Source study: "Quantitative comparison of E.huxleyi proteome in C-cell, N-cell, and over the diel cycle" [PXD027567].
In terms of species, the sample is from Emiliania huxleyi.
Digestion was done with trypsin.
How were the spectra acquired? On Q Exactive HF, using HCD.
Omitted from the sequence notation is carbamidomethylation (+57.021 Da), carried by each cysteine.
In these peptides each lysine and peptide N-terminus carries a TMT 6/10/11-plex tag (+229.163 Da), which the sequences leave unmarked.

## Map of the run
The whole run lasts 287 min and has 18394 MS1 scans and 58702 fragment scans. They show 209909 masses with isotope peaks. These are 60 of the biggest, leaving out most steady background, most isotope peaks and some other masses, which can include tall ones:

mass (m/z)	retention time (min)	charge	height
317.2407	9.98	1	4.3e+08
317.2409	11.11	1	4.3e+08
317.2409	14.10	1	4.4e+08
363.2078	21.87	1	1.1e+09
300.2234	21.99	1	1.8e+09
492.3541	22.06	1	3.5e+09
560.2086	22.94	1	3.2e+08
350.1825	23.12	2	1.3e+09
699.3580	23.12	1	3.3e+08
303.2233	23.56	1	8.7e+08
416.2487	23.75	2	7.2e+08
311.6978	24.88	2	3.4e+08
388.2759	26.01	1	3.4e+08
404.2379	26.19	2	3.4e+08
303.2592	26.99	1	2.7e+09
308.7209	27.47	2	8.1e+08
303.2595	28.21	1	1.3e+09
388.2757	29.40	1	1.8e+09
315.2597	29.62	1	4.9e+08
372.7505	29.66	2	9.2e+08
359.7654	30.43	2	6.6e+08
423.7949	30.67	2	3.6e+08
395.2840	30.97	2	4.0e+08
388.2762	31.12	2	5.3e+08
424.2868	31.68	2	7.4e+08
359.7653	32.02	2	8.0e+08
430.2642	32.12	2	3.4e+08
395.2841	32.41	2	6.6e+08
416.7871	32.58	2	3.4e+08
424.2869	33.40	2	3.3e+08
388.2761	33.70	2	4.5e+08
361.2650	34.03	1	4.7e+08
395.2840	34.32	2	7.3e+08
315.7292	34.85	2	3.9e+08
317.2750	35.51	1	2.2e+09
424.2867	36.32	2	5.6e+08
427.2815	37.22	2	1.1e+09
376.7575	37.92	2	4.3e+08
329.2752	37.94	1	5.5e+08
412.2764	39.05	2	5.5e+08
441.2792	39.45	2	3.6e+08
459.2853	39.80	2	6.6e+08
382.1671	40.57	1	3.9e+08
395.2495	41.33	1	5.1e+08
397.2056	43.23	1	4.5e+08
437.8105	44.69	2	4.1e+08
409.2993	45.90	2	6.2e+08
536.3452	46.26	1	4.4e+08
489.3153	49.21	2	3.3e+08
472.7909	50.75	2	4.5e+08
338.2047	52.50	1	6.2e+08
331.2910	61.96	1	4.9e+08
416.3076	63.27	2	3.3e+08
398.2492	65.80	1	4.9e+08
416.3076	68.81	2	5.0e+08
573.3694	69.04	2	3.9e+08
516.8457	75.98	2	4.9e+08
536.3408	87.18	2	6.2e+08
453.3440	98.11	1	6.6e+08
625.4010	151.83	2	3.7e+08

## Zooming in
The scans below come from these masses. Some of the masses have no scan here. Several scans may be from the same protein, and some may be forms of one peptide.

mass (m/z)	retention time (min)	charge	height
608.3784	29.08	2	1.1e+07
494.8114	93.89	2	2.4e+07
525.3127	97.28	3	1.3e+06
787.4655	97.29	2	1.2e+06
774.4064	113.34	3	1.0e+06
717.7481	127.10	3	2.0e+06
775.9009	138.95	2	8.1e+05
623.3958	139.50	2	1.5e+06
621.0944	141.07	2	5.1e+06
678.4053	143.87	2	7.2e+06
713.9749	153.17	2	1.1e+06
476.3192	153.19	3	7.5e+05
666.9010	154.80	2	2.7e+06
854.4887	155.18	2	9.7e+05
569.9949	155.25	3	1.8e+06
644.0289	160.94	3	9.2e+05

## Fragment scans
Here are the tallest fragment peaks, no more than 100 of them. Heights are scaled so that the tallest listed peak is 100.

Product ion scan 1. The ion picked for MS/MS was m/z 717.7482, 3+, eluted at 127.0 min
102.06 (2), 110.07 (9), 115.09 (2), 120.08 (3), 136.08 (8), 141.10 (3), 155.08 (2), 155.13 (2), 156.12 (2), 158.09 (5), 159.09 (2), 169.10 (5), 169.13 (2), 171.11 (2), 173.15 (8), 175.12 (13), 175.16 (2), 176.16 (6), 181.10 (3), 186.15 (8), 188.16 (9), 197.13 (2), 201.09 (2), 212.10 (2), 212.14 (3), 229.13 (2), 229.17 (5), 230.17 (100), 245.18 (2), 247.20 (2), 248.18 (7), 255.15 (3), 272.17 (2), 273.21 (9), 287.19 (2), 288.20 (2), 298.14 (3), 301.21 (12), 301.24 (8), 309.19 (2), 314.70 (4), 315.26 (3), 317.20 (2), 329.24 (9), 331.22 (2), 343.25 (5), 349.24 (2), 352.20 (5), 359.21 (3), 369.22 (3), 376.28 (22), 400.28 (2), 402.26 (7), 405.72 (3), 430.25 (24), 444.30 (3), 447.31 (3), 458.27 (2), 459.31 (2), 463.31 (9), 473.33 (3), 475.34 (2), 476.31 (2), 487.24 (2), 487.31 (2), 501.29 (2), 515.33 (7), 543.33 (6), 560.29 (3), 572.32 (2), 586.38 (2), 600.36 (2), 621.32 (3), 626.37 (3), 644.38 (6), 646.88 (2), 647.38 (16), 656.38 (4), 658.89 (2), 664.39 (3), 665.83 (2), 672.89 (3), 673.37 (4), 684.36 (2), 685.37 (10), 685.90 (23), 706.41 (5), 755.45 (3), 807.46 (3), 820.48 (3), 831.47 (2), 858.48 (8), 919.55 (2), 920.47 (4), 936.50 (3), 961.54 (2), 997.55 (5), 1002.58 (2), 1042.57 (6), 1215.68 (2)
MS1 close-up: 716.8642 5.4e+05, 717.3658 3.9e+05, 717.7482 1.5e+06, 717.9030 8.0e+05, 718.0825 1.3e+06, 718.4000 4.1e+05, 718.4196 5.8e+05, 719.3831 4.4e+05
What it could be:
* AEITVDKETGWSK (99%)
Annotation: y1 at 376.28 | y2 at 463.31 | y4 at 706.41 | y5 at 807.46 | y6 at 936.50 | y7++ at 647.38 | b1 at 301.21 | b2 at 430.25 | b3 at 543.33 | b4 at 644.38 | b6 at 858.48 | b8++ at 672.89 | b4-H2O at 626.37 | a1 at 273.21 | a2 at 402.26 | Imm-E at 102.06 | Imm-W at 159.09 | cleaved tag at 230.17

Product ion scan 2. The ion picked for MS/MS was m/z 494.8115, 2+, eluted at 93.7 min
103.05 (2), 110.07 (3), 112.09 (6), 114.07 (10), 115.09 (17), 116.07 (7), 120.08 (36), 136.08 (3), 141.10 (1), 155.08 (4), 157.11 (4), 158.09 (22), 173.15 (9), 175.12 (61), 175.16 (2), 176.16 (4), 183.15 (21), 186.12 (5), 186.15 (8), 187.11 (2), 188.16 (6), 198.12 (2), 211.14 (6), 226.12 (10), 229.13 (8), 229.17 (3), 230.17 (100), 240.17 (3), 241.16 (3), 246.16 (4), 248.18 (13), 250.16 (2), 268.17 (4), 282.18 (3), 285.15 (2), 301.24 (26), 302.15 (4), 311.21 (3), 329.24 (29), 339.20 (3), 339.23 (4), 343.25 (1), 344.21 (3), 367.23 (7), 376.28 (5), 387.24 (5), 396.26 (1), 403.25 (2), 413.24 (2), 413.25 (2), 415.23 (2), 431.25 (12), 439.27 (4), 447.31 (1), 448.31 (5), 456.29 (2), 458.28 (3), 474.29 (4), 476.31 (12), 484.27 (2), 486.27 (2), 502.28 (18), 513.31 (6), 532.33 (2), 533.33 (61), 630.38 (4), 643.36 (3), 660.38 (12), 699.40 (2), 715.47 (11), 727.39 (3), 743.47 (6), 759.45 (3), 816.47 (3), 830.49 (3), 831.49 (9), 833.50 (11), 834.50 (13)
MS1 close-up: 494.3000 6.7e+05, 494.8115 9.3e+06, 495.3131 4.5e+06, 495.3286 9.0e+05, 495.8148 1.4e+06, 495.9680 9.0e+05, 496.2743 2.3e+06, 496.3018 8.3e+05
What it could be:
* VFGPIAR (99%)
Annotation: y1 at 175.12 | y2 at 246.16 | y4 at 456.29 | y5 at 513.31 | y6 at 660.38 | b1 at 329.24 | b2 at 476.31 | b3 at 533.33 | b4 at 630.38 | b5 at 743.47 | y1-H2O at 157.11 | y1-NH3 at 158.09 | y2-NH3 at 229.13 | y4-NH3 at 439.27 | y6-NH3 at 643.36 | a1 at 301.24 | a2 at 448.31 | a5 at 715.47 | internal-GP at 155.08 | internal-PI-CO at 183.15 | internal-PI at 211.14 | internal-GPI at 268.17 | internal-PIA at 282.18 | internal-FGP at 302.15 | internal-GPIA at 339.20 | internal-FGPI at 415.23 | Imm-R-NH3 at 112.09 | Imm-F at 120.08 | cleaved tag at 230.17

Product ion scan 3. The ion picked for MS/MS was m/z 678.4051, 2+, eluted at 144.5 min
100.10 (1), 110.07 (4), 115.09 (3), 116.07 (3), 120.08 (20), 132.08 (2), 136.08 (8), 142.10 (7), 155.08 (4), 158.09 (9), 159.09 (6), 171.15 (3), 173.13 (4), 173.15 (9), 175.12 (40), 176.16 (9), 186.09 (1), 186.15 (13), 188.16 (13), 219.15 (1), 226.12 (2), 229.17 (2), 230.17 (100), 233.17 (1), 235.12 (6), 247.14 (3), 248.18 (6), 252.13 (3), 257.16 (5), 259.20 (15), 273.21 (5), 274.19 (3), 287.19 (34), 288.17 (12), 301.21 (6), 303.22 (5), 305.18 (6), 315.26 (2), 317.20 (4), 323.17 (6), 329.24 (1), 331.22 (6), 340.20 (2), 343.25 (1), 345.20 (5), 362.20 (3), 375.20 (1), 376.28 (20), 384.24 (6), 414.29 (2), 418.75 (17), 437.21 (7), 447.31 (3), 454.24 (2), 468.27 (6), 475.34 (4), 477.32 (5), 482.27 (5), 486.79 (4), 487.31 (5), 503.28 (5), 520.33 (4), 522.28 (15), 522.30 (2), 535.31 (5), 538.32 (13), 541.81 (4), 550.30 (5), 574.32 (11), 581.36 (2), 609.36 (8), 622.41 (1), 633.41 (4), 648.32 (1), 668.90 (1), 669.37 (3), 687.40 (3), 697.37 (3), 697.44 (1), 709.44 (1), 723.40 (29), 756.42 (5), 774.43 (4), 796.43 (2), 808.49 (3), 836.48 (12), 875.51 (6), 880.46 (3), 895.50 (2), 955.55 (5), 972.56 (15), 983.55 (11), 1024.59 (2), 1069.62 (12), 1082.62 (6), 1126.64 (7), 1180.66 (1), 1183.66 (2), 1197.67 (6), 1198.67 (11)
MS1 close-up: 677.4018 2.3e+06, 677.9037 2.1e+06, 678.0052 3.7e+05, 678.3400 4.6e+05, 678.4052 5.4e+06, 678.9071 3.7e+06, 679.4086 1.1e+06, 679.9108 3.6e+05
What it could be:
* GPPGANLFVVR (99%)
Annotation: y1 at 175.12 | y2 at 274.19 | y4 at 520.33 | y5 at 633.41 | y8 at 875.51 | y9 at 972.56 | y9++ at 486.79 | y10 at 1069.62 | y10++ at 535.31 | b1 at 287.19 | b2 at 384.24 | b4 at 538.32 | b5 at 609.36 | b6 at 723.40 | b7 at 836.48 | b8 at 983.55 | b9 at 1082.62 | y1-NH3 at 158.09 | y2-NH3 at 257.16 | a1 at 259.20 | a5 at 581.36 | a7 at 808.49 | a8 at 955.55 | internal-PGA at 226.12 | internal-PPG at 252.13 | internal-PPGA at 323.17 | internal-NLF at 375.20 | internal-PPGAN at 437.21 | internal-PPGANL at 550.30 | Imm-F at 120.08 | cleaved tag at 230.17

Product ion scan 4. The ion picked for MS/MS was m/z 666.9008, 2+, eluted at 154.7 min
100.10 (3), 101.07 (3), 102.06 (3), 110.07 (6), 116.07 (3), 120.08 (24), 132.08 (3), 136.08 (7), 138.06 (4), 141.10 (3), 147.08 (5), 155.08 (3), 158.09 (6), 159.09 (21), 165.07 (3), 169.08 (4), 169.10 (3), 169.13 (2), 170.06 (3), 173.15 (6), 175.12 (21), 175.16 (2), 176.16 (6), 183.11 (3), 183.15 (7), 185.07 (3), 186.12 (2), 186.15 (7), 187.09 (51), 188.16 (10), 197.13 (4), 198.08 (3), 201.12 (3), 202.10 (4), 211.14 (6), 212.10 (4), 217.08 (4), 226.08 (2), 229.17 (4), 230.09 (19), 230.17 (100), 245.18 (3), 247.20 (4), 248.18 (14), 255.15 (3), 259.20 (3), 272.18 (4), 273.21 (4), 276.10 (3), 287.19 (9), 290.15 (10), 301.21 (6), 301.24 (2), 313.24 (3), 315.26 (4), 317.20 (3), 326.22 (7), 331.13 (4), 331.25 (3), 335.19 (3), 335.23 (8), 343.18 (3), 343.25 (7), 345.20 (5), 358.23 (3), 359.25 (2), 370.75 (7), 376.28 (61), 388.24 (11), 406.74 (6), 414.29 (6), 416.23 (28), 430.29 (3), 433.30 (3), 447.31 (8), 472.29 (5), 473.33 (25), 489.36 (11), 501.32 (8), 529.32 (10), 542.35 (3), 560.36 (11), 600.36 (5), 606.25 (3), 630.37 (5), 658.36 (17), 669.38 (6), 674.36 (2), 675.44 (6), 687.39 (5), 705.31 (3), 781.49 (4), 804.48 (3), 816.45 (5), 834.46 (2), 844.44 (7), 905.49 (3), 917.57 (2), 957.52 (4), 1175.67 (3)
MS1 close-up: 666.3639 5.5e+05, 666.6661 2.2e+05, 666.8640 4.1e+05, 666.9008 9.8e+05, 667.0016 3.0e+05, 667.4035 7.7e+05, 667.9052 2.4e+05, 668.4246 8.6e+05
What it could be:
* GEIEWLK (99%)
Annotation: y1 at 376.28 | y2 at 489.36 | y3 at 675.44 | y4 at 804.48 | y5 at 917.57 | b1 at 287.19 | b2 at 416.23 | b3 at 529.32 | b4 at 658.36 | b5 at 844.44 | b6 at 957.52 | y1-NH3 at 359.25 | a1 at 259.20 | a2 at 388.24 | a3 at 501.32 | a4 at 630.37 | a5 at 816.45 | Imm-E at 102.06 | Imm-W at 159.09 | cleaved tag at 230.17

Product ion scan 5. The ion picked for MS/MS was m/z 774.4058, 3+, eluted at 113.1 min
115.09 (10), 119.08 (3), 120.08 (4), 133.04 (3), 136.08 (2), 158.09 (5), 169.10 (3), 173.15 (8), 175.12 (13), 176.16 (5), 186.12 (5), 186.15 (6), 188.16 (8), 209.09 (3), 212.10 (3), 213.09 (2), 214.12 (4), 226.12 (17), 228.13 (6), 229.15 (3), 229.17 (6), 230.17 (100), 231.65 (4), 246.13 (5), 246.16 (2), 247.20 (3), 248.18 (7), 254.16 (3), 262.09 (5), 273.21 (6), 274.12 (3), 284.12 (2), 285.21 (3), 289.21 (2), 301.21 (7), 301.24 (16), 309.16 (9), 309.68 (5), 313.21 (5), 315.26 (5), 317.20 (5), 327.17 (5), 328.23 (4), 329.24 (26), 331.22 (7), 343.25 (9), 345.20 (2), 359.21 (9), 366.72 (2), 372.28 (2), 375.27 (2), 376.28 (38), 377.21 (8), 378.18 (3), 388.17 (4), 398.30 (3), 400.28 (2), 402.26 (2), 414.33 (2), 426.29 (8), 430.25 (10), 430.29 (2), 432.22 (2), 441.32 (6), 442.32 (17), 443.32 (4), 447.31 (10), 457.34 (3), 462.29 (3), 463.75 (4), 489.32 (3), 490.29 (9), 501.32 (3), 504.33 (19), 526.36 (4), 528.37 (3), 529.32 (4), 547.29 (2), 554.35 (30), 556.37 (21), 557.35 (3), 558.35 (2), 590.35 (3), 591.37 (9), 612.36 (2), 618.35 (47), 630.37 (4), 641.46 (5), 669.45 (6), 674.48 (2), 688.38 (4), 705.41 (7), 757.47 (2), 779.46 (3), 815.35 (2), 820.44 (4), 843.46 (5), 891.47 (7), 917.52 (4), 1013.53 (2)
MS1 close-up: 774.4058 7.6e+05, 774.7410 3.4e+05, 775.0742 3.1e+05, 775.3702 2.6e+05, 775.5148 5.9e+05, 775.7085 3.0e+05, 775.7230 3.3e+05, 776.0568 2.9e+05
What it could be:
* M(ox)IQPQTCLNVADNSGAK (99%)
Annotation: y1 at 376.28 | y2 at 447.31 | y3 at 504.33 | y4 at 591.37 | y5 at 705.41 | y6 at 820.44 | y7 at 891.47 | b1 at 377.21 | b2 at 490.29 | b3 at 618.35 | b5 at 843.46 | y2-NH3 at 430.29 | y5-NH3 at 688.38 | b2-CH4SO at 426.29 | b3-CH4SO at 554.35 | b5-CH4SO at 779.46 | a2 at 462.29 | a3 at 590.35 | internal-PQT-H2O at 309.16 | internal-PQT at 327.17 | internal-CLN at 388.17 | Imm-C(cam) at 133.04 | cleaved tag at 230.17

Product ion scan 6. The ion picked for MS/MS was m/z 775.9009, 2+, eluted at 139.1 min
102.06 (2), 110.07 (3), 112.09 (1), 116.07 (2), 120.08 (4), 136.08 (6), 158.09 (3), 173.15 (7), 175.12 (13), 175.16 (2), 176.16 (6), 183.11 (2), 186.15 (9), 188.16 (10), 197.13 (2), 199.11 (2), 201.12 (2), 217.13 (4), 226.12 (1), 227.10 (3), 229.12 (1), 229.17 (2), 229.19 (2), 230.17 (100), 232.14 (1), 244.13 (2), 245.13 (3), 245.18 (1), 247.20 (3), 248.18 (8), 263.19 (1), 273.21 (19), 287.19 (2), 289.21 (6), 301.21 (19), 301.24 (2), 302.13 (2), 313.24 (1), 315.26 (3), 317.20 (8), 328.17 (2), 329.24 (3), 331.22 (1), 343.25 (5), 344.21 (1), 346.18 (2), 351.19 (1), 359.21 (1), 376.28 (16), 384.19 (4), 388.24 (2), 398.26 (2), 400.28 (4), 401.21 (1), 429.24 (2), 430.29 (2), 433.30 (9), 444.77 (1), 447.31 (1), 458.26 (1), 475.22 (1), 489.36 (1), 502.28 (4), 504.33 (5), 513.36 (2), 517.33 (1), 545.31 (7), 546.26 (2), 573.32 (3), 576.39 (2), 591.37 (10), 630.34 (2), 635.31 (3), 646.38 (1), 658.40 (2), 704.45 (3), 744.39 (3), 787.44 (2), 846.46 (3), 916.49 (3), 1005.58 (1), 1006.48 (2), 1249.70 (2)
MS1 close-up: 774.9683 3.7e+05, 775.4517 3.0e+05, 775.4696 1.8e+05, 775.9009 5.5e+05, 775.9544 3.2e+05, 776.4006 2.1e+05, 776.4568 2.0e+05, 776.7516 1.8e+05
What it could be:
* SLDLEEYAPER (99%)
Annotation: y1 at 175.12 | y3 at 401.21 | y5 at 635.31 | y8 at 1006.48 | b1 at 317.20 | b2 at 430.29 | b3 at 545.31 | b4 at 658.40 | b5 at 787.44 | b6 at 916.49 | y1-NH3 at 158.09 | y3-NH3 at 384.19 | a1 at 289.21 | Imm-E at 102.06 | Imm-R-NH3 at 112.09 | Imm-Y at 136.08 | cleaved tag at 230.17
Another precursor seems to contribute: APFTEAISAGK (2+, m/z 775.45): y1 at 376.28 | b2 at 398.26 | y2 at 433.30 | y3 at 504.33 | y4 at 591.37 | b4 at 646.38 | y5 at 704.45 | b6 at 846.46 | y8 at 1005.58 | y10 at 1249.70

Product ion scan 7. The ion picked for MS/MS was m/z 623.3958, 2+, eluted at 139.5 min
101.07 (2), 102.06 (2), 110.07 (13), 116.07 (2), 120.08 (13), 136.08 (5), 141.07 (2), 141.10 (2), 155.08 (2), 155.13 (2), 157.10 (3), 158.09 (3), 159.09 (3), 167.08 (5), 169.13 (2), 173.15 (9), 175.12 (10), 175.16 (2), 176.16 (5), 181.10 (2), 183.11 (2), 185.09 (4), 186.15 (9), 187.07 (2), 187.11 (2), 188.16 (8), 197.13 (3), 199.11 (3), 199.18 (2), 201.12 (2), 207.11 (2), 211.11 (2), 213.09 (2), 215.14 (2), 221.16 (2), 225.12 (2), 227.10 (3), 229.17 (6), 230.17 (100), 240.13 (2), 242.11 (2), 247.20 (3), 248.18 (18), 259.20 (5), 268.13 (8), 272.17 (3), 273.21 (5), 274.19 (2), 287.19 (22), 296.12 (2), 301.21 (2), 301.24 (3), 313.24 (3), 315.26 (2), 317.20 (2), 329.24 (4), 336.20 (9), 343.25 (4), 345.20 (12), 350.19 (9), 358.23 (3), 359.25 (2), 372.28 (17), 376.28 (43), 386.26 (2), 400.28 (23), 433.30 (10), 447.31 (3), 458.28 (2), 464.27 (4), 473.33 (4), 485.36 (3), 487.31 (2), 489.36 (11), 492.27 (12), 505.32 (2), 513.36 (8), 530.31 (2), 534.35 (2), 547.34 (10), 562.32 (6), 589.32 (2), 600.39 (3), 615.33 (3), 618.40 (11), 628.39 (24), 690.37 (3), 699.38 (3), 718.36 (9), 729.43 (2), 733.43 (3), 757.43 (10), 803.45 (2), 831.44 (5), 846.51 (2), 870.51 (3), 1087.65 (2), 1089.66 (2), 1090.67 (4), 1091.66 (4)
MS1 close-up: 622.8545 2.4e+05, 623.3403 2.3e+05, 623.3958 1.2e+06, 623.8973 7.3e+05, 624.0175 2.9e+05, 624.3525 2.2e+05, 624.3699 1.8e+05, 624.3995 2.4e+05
What it could be:
* GLIDEIK (99%)
Annotation: y1 at 376.28 | y2 at 489.36 | y3 at 618.40 | y4 at 733.43 | y5 at 846.51 | b1 at 287.19 | b2 at 400.28 | b3 at 513.36 | b4 at 628.39 | b5 at 757.43 | b6 at 870.51 | y1-NH3 at 359.25 | y3-H2O at 600.39 | a1 at 259.20 | a2 at 372.28 | a3 at 485.36 | a5 at 729.43 | Imm-E at 102.06 | cleaved tag at 230.17

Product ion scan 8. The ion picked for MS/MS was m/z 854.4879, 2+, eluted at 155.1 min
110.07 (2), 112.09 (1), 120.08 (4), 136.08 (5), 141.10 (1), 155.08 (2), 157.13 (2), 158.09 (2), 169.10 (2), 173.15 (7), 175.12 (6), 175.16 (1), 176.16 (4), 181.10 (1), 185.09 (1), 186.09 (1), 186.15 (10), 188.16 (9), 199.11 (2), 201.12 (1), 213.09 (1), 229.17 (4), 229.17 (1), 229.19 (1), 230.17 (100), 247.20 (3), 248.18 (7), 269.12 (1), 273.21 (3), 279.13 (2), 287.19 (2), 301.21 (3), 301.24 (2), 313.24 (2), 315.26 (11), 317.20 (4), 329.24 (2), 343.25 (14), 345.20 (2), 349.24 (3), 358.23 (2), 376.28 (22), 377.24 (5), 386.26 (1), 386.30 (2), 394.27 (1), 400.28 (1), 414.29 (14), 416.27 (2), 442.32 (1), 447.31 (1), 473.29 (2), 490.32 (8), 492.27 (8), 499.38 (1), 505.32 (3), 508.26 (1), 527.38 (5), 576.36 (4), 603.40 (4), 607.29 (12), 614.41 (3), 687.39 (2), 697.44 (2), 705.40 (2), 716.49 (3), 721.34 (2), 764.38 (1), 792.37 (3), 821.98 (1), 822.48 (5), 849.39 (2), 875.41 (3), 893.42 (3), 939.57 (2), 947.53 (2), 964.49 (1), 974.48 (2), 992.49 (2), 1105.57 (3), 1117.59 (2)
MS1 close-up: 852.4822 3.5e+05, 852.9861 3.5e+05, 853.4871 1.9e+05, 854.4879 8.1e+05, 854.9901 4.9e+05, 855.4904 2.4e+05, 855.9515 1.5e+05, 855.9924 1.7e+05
What it could be:
* FDDNATVIINK (99%)
Annotation: y1 at 376.28 | y2 at 490.32 | y3 at 603.40 | y4 at 716.49 | b1 at 377.24 | b2 at 492.27 | b3 at 607.29 | b4 at 721.34 | b5 at 792.37 | b6 at 893.42 | b7 at 992.49 | b8 at 1105.57 | y2-NH3 at 473.29 | b6-H2O at 875.41 | b7-H2O at 974.48 | a1 at 349.24 | a5 at 764.38 | a7 at 964.49 | Imm-F at 120.08 | cleaved tag at 230.17

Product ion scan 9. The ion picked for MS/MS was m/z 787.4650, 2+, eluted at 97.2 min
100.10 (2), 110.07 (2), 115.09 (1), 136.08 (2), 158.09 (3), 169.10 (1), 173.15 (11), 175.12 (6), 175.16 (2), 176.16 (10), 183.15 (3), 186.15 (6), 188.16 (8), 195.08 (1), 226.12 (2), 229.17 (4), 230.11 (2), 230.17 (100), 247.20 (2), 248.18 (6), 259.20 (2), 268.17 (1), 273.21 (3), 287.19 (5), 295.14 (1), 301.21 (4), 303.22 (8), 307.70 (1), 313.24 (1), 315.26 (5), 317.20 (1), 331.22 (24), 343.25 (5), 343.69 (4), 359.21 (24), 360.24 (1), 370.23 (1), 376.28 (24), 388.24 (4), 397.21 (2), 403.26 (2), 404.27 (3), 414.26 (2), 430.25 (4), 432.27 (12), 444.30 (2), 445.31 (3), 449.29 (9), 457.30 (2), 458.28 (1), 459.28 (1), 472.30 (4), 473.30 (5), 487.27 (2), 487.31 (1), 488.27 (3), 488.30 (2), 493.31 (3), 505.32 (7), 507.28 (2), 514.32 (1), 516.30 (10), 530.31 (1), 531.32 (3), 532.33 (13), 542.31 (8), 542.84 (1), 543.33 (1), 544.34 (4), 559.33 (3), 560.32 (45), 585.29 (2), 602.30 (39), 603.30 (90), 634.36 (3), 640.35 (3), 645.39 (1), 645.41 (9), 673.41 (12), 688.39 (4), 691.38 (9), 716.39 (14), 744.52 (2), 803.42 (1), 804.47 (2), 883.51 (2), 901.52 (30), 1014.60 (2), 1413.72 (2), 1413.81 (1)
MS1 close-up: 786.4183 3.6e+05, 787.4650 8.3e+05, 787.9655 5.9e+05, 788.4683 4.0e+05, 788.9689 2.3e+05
What it could be:
* TTQIPIGEEK (99%)
Annotation: y1 at 376.28 | y2 at 505.32 | y3 at 634.36 | y4 at 691.38 | y5 at 804.47 | y6 at 901.52 | y7 at 1014.60 | b1 at 331.22 | b2 at 432.27 | b3 at 560.32 | b4 at 673.41 | y2-H2O at 487.31 | y6-H2O at 883.51 | b2-H2O at 414.26 | b3-H2O at 542.31 | a1 at 303.22 | a2 at 404.27 | a3 at 532.33 | a4 at 645.41 | internal-PIG at 268.17 | internal-PIGE at 397.21 | cleaved tag at 230.17

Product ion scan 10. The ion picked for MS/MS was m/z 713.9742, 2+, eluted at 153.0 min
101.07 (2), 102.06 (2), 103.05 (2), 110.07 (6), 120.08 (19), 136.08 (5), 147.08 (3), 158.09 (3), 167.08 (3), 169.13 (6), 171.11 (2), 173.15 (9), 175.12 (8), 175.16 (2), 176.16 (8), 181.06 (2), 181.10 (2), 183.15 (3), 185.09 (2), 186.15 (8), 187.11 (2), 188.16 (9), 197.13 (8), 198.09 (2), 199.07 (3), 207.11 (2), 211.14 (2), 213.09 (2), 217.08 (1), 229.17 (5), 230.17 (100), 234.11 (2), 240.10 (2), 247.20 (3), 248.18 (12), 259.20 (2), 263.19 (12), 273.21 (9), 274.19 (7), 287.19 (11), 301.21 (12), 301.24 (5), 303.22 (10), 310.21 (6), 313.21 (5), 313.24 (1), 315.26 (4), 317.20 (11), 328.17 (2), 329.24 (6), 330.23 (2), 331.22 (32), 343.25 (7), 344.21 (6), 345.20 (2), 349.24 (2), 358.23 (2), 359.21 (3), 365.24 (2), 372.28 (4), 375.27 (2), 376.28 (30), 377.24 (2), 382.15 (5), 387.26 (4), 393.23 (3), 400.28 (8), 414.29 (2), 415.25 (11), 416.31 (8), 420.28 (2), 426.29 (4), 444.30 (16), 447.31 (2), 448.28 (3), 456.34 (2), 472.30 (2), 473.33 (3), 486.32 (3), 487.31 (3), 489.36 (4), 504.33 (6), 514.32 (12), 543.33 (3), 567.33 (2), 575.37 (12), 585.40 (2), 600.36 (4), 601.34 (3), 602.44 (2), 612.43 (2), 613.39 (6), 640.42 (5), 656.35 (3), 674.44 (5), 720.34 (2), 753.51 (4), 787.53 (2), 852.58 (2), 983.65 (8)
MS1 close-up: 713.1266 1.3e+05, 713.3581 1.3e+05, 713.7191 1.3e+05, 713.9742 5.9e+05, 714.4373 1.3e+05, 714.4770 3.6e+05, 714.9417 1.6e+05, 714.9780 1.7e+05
What it could be:
* TLPVLVAQK (99%)
Annotation: y1 at 376.28 | y2 at 504.33 | y3 at 575.37 | y4 at 674.44 | y5 at 787.53 | y7 at 983.65 | b1 at 331.22 | b2 at 444.30 | b4 at 640.42 | b5 at 753.51 | b6 at 852.58 | y2-H2O at 486.32 | y2-NH3 at 487.31 | b2-H2O at 426.29 | a1 at 303.22 | a2 at 416.31 | a4 at 612.43 | internal-LPV at 310.21 | Imm-Q at 101.07 | cleaved tag at 230.17

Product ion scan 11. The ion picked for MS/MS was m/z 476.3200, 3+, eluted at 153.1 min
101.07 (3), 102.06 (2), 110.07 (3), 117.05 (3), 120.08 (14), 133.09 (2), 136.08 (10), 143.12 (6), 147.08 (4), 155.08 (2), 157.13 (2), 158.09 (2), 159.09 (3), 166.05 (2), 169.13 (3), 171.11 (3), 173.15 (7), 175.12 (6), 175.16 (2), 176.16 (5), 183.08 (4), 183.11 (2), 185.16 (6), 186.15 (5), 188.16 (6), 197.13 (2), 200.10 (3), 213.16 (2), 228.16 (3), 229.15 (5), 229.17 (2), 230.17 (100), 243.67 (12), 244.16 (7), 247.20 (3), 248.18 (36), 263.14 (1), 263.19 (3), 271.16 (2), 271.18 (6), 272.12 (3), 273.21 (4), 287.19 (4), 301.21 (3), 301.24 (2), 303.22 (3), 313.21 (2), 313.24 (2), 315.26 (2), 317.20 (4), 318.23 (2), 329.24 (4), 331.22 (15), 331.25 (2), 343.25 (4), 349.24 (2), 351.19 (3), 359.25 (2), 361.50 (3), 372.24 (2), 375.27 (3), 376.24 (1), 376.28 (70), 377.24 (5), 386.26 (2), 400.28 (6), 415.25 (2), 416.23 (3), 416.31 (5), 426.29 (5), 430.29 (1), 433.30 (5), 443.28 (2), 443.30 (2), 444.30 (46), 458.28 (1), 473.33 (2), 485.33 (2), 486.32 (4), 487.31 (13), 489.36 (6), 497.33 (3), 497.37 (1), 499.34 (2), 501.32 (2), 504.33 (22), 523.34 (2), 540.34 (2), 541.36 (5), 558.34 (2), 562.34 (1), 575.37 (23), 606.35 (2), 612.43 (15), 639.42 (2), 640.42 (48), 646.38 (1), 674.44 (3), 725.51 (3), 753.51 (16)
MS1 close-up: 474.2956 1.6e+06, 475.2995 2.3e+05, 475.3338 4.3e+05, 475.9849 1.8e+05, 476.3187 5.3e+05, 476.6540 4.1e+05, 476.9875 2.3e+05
Same neutral mass as scan 10, at another charge and at about the same time. Shared peaks include that scan's b1, b2, b4, b5, y1, y2, y3 and y4.
What it could be:
* TLPVLVAQK (99%)
Annotation: y1 at 376.28 | y2 at 504.33 | y3 at 575.37 | y4 at 674.44 | b1 at 331.22 | b2 at 444.30 | b3 at 541.36 | b4 at 640.42 | b5 at 753.51 | y1-NH3 at 359.25 | y2-H2O at 486.32 | y2-NH3 at 487.31 | y2-NH3++ at 244.16 | y3-NH3 at 558.34 | b2-H2O at 426.29 | b3-H2O at 523.34 | a1 at 303.22 | a2 at 416.31 | a4 at 612.43 | a5 at 725.51 | internal-VA-CO at 143.12 | internal-PV-CO at 169.13 | internal-VA at 171.11 | internal-VL-CO at 185.16 | internal-PV at 197.13 | internal-AQ at 200.10 | internal-VL at 213.16 | Imm-Q at 101.07 | cleaved tag at 230.17

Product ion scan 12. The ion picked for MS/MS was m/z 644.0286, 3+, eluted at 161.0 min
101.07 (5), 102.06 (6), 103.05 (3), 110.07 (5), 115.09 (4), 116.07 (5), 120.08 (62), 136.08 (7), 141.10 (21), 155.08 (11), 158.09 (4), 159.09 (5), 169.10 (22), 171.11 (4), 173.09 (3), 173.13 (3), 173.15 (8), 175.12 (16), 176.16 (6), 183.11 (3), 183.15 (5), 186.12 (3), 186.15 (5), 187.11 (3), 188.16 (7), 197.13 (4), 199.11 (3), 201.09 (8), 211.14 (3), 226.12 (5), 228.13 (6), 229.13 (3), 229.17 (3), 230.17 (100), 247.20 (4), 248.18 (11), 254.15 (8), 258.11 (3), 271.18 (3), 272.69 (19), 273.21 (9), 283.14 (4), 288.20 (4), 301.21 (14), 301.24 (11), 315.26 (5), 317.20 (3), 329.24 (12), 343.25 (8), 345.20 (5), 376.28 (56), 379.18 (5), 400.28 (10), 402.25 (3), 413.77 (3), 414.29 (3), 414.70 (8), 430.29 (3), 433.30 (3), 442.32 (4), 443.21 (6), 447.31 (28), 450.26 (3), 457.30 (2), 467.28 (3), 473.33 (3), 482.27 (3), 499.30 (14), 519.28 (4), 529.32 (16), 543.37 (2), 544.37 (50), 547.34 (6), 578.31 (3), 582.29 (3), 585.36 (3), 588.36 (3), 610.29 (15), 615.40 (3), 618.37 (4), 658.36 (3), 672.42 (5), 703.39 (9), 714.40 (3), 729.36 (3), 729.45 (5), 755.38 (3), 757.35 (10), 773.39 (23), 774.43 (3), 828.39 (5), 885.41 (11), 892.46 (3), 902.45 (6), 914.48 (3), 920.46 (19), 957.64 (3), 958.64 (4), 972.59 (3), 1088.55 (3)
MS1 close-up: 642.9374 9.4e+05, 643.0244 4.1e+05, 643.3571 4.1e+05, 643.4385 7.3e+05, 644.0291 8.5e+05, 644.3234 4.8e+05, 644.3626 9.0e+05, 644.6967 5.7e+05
What it could be:
* AVEEDFPALGGAPAK (99%)
Annotation: y1 at 376.28 | y2 at 447.31 | y3 at 544.37 | y3++ at 272.69 | y4 at 615.40 | y5 at 672.42 | y6 at 729.45 | b1 at 301.21 | b2 at 400.28 | b3 at 529.32 | b4 at 658.36 | b5 at 773.39 | b6 at 920.46 | b8 at 1088.55 | y2-NH3 at 430.29 | b5-H2O at 755.38 | b6-H2O at 902.45 | a1 at 273.21 | a6 at 892.46 | internal-GAP at 226.12 | internal-LGG at 228.13 | internal-GGAP at 283.14 | Imm-E at 102.06 | Imm-F at 120.08 | cleaved tag at 230.17

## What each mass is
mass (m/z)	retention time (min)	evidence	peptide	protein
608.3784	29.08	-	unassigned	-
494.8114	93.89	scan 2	VFGPIAR	rpl14
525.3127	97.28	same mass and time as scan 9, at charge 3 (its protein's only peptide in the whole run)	TTQIPIGEEK	Uncharacterized protein (R1DTW4) (rests on one peptide)
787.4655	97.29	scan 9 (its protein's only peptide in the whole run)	TTQIPIGEEK	Uncharacterized protein (R1DTW4) (rests on one peptide)
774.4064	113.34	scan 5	M(ox)IQPQTCLNVADNSGAK	rpl14
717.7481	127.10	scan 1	AEITVDKETGWSK	RRM domain-containing protein (R1D455)
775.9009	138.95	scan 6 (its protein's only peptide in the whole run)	SLDLEEYAPER	NADPH--hemoprotein reductase (R1EWD1) (rests on one peptide)
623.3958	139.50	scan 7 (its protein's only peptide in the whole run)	GLIDEIK	TIR domain-containing protein (R1E0D0) (rests on one peptide)
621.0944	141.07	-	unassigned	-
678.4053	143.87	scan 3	GPPGANLFVVR	RRM domain-containing protein (R1D455)
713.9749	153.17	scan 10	TLPVLVAQK	Uncharacterized protein (A0A7S3TF62)
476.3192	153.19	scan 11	TLPVLVAQK	Uncharacterized protein (A0A7S3TF62)
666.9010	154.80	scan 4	GEIEWLK	RRM domain-containing protein (R1D455)
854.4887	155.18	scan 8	FDDNATVIINK	rpl14
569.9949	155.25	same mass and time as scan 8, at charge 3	FDDNATVIINK	rpl14
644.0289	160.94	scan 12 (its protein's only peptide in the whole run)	AVEEDFPALGGAPAK	Uncharacterized protein (R1D0A4) (rests on one peptide)

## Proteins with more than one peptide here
- Scans 1, 3 and 4: 3 peptides of RRM domain-containing protein (EMIHUDRAFT_414694, R1D455). These scans cover residues 10-16, 126-136 and 164-176 of its 233 residues.
- Scans 2, 5 and 8: 3 peptides of Large ribosomal subunit protein uL14c (rpl14, Q4G356). These scans cover residues 1-17, 78-88 and 97-103 of its 121 residues.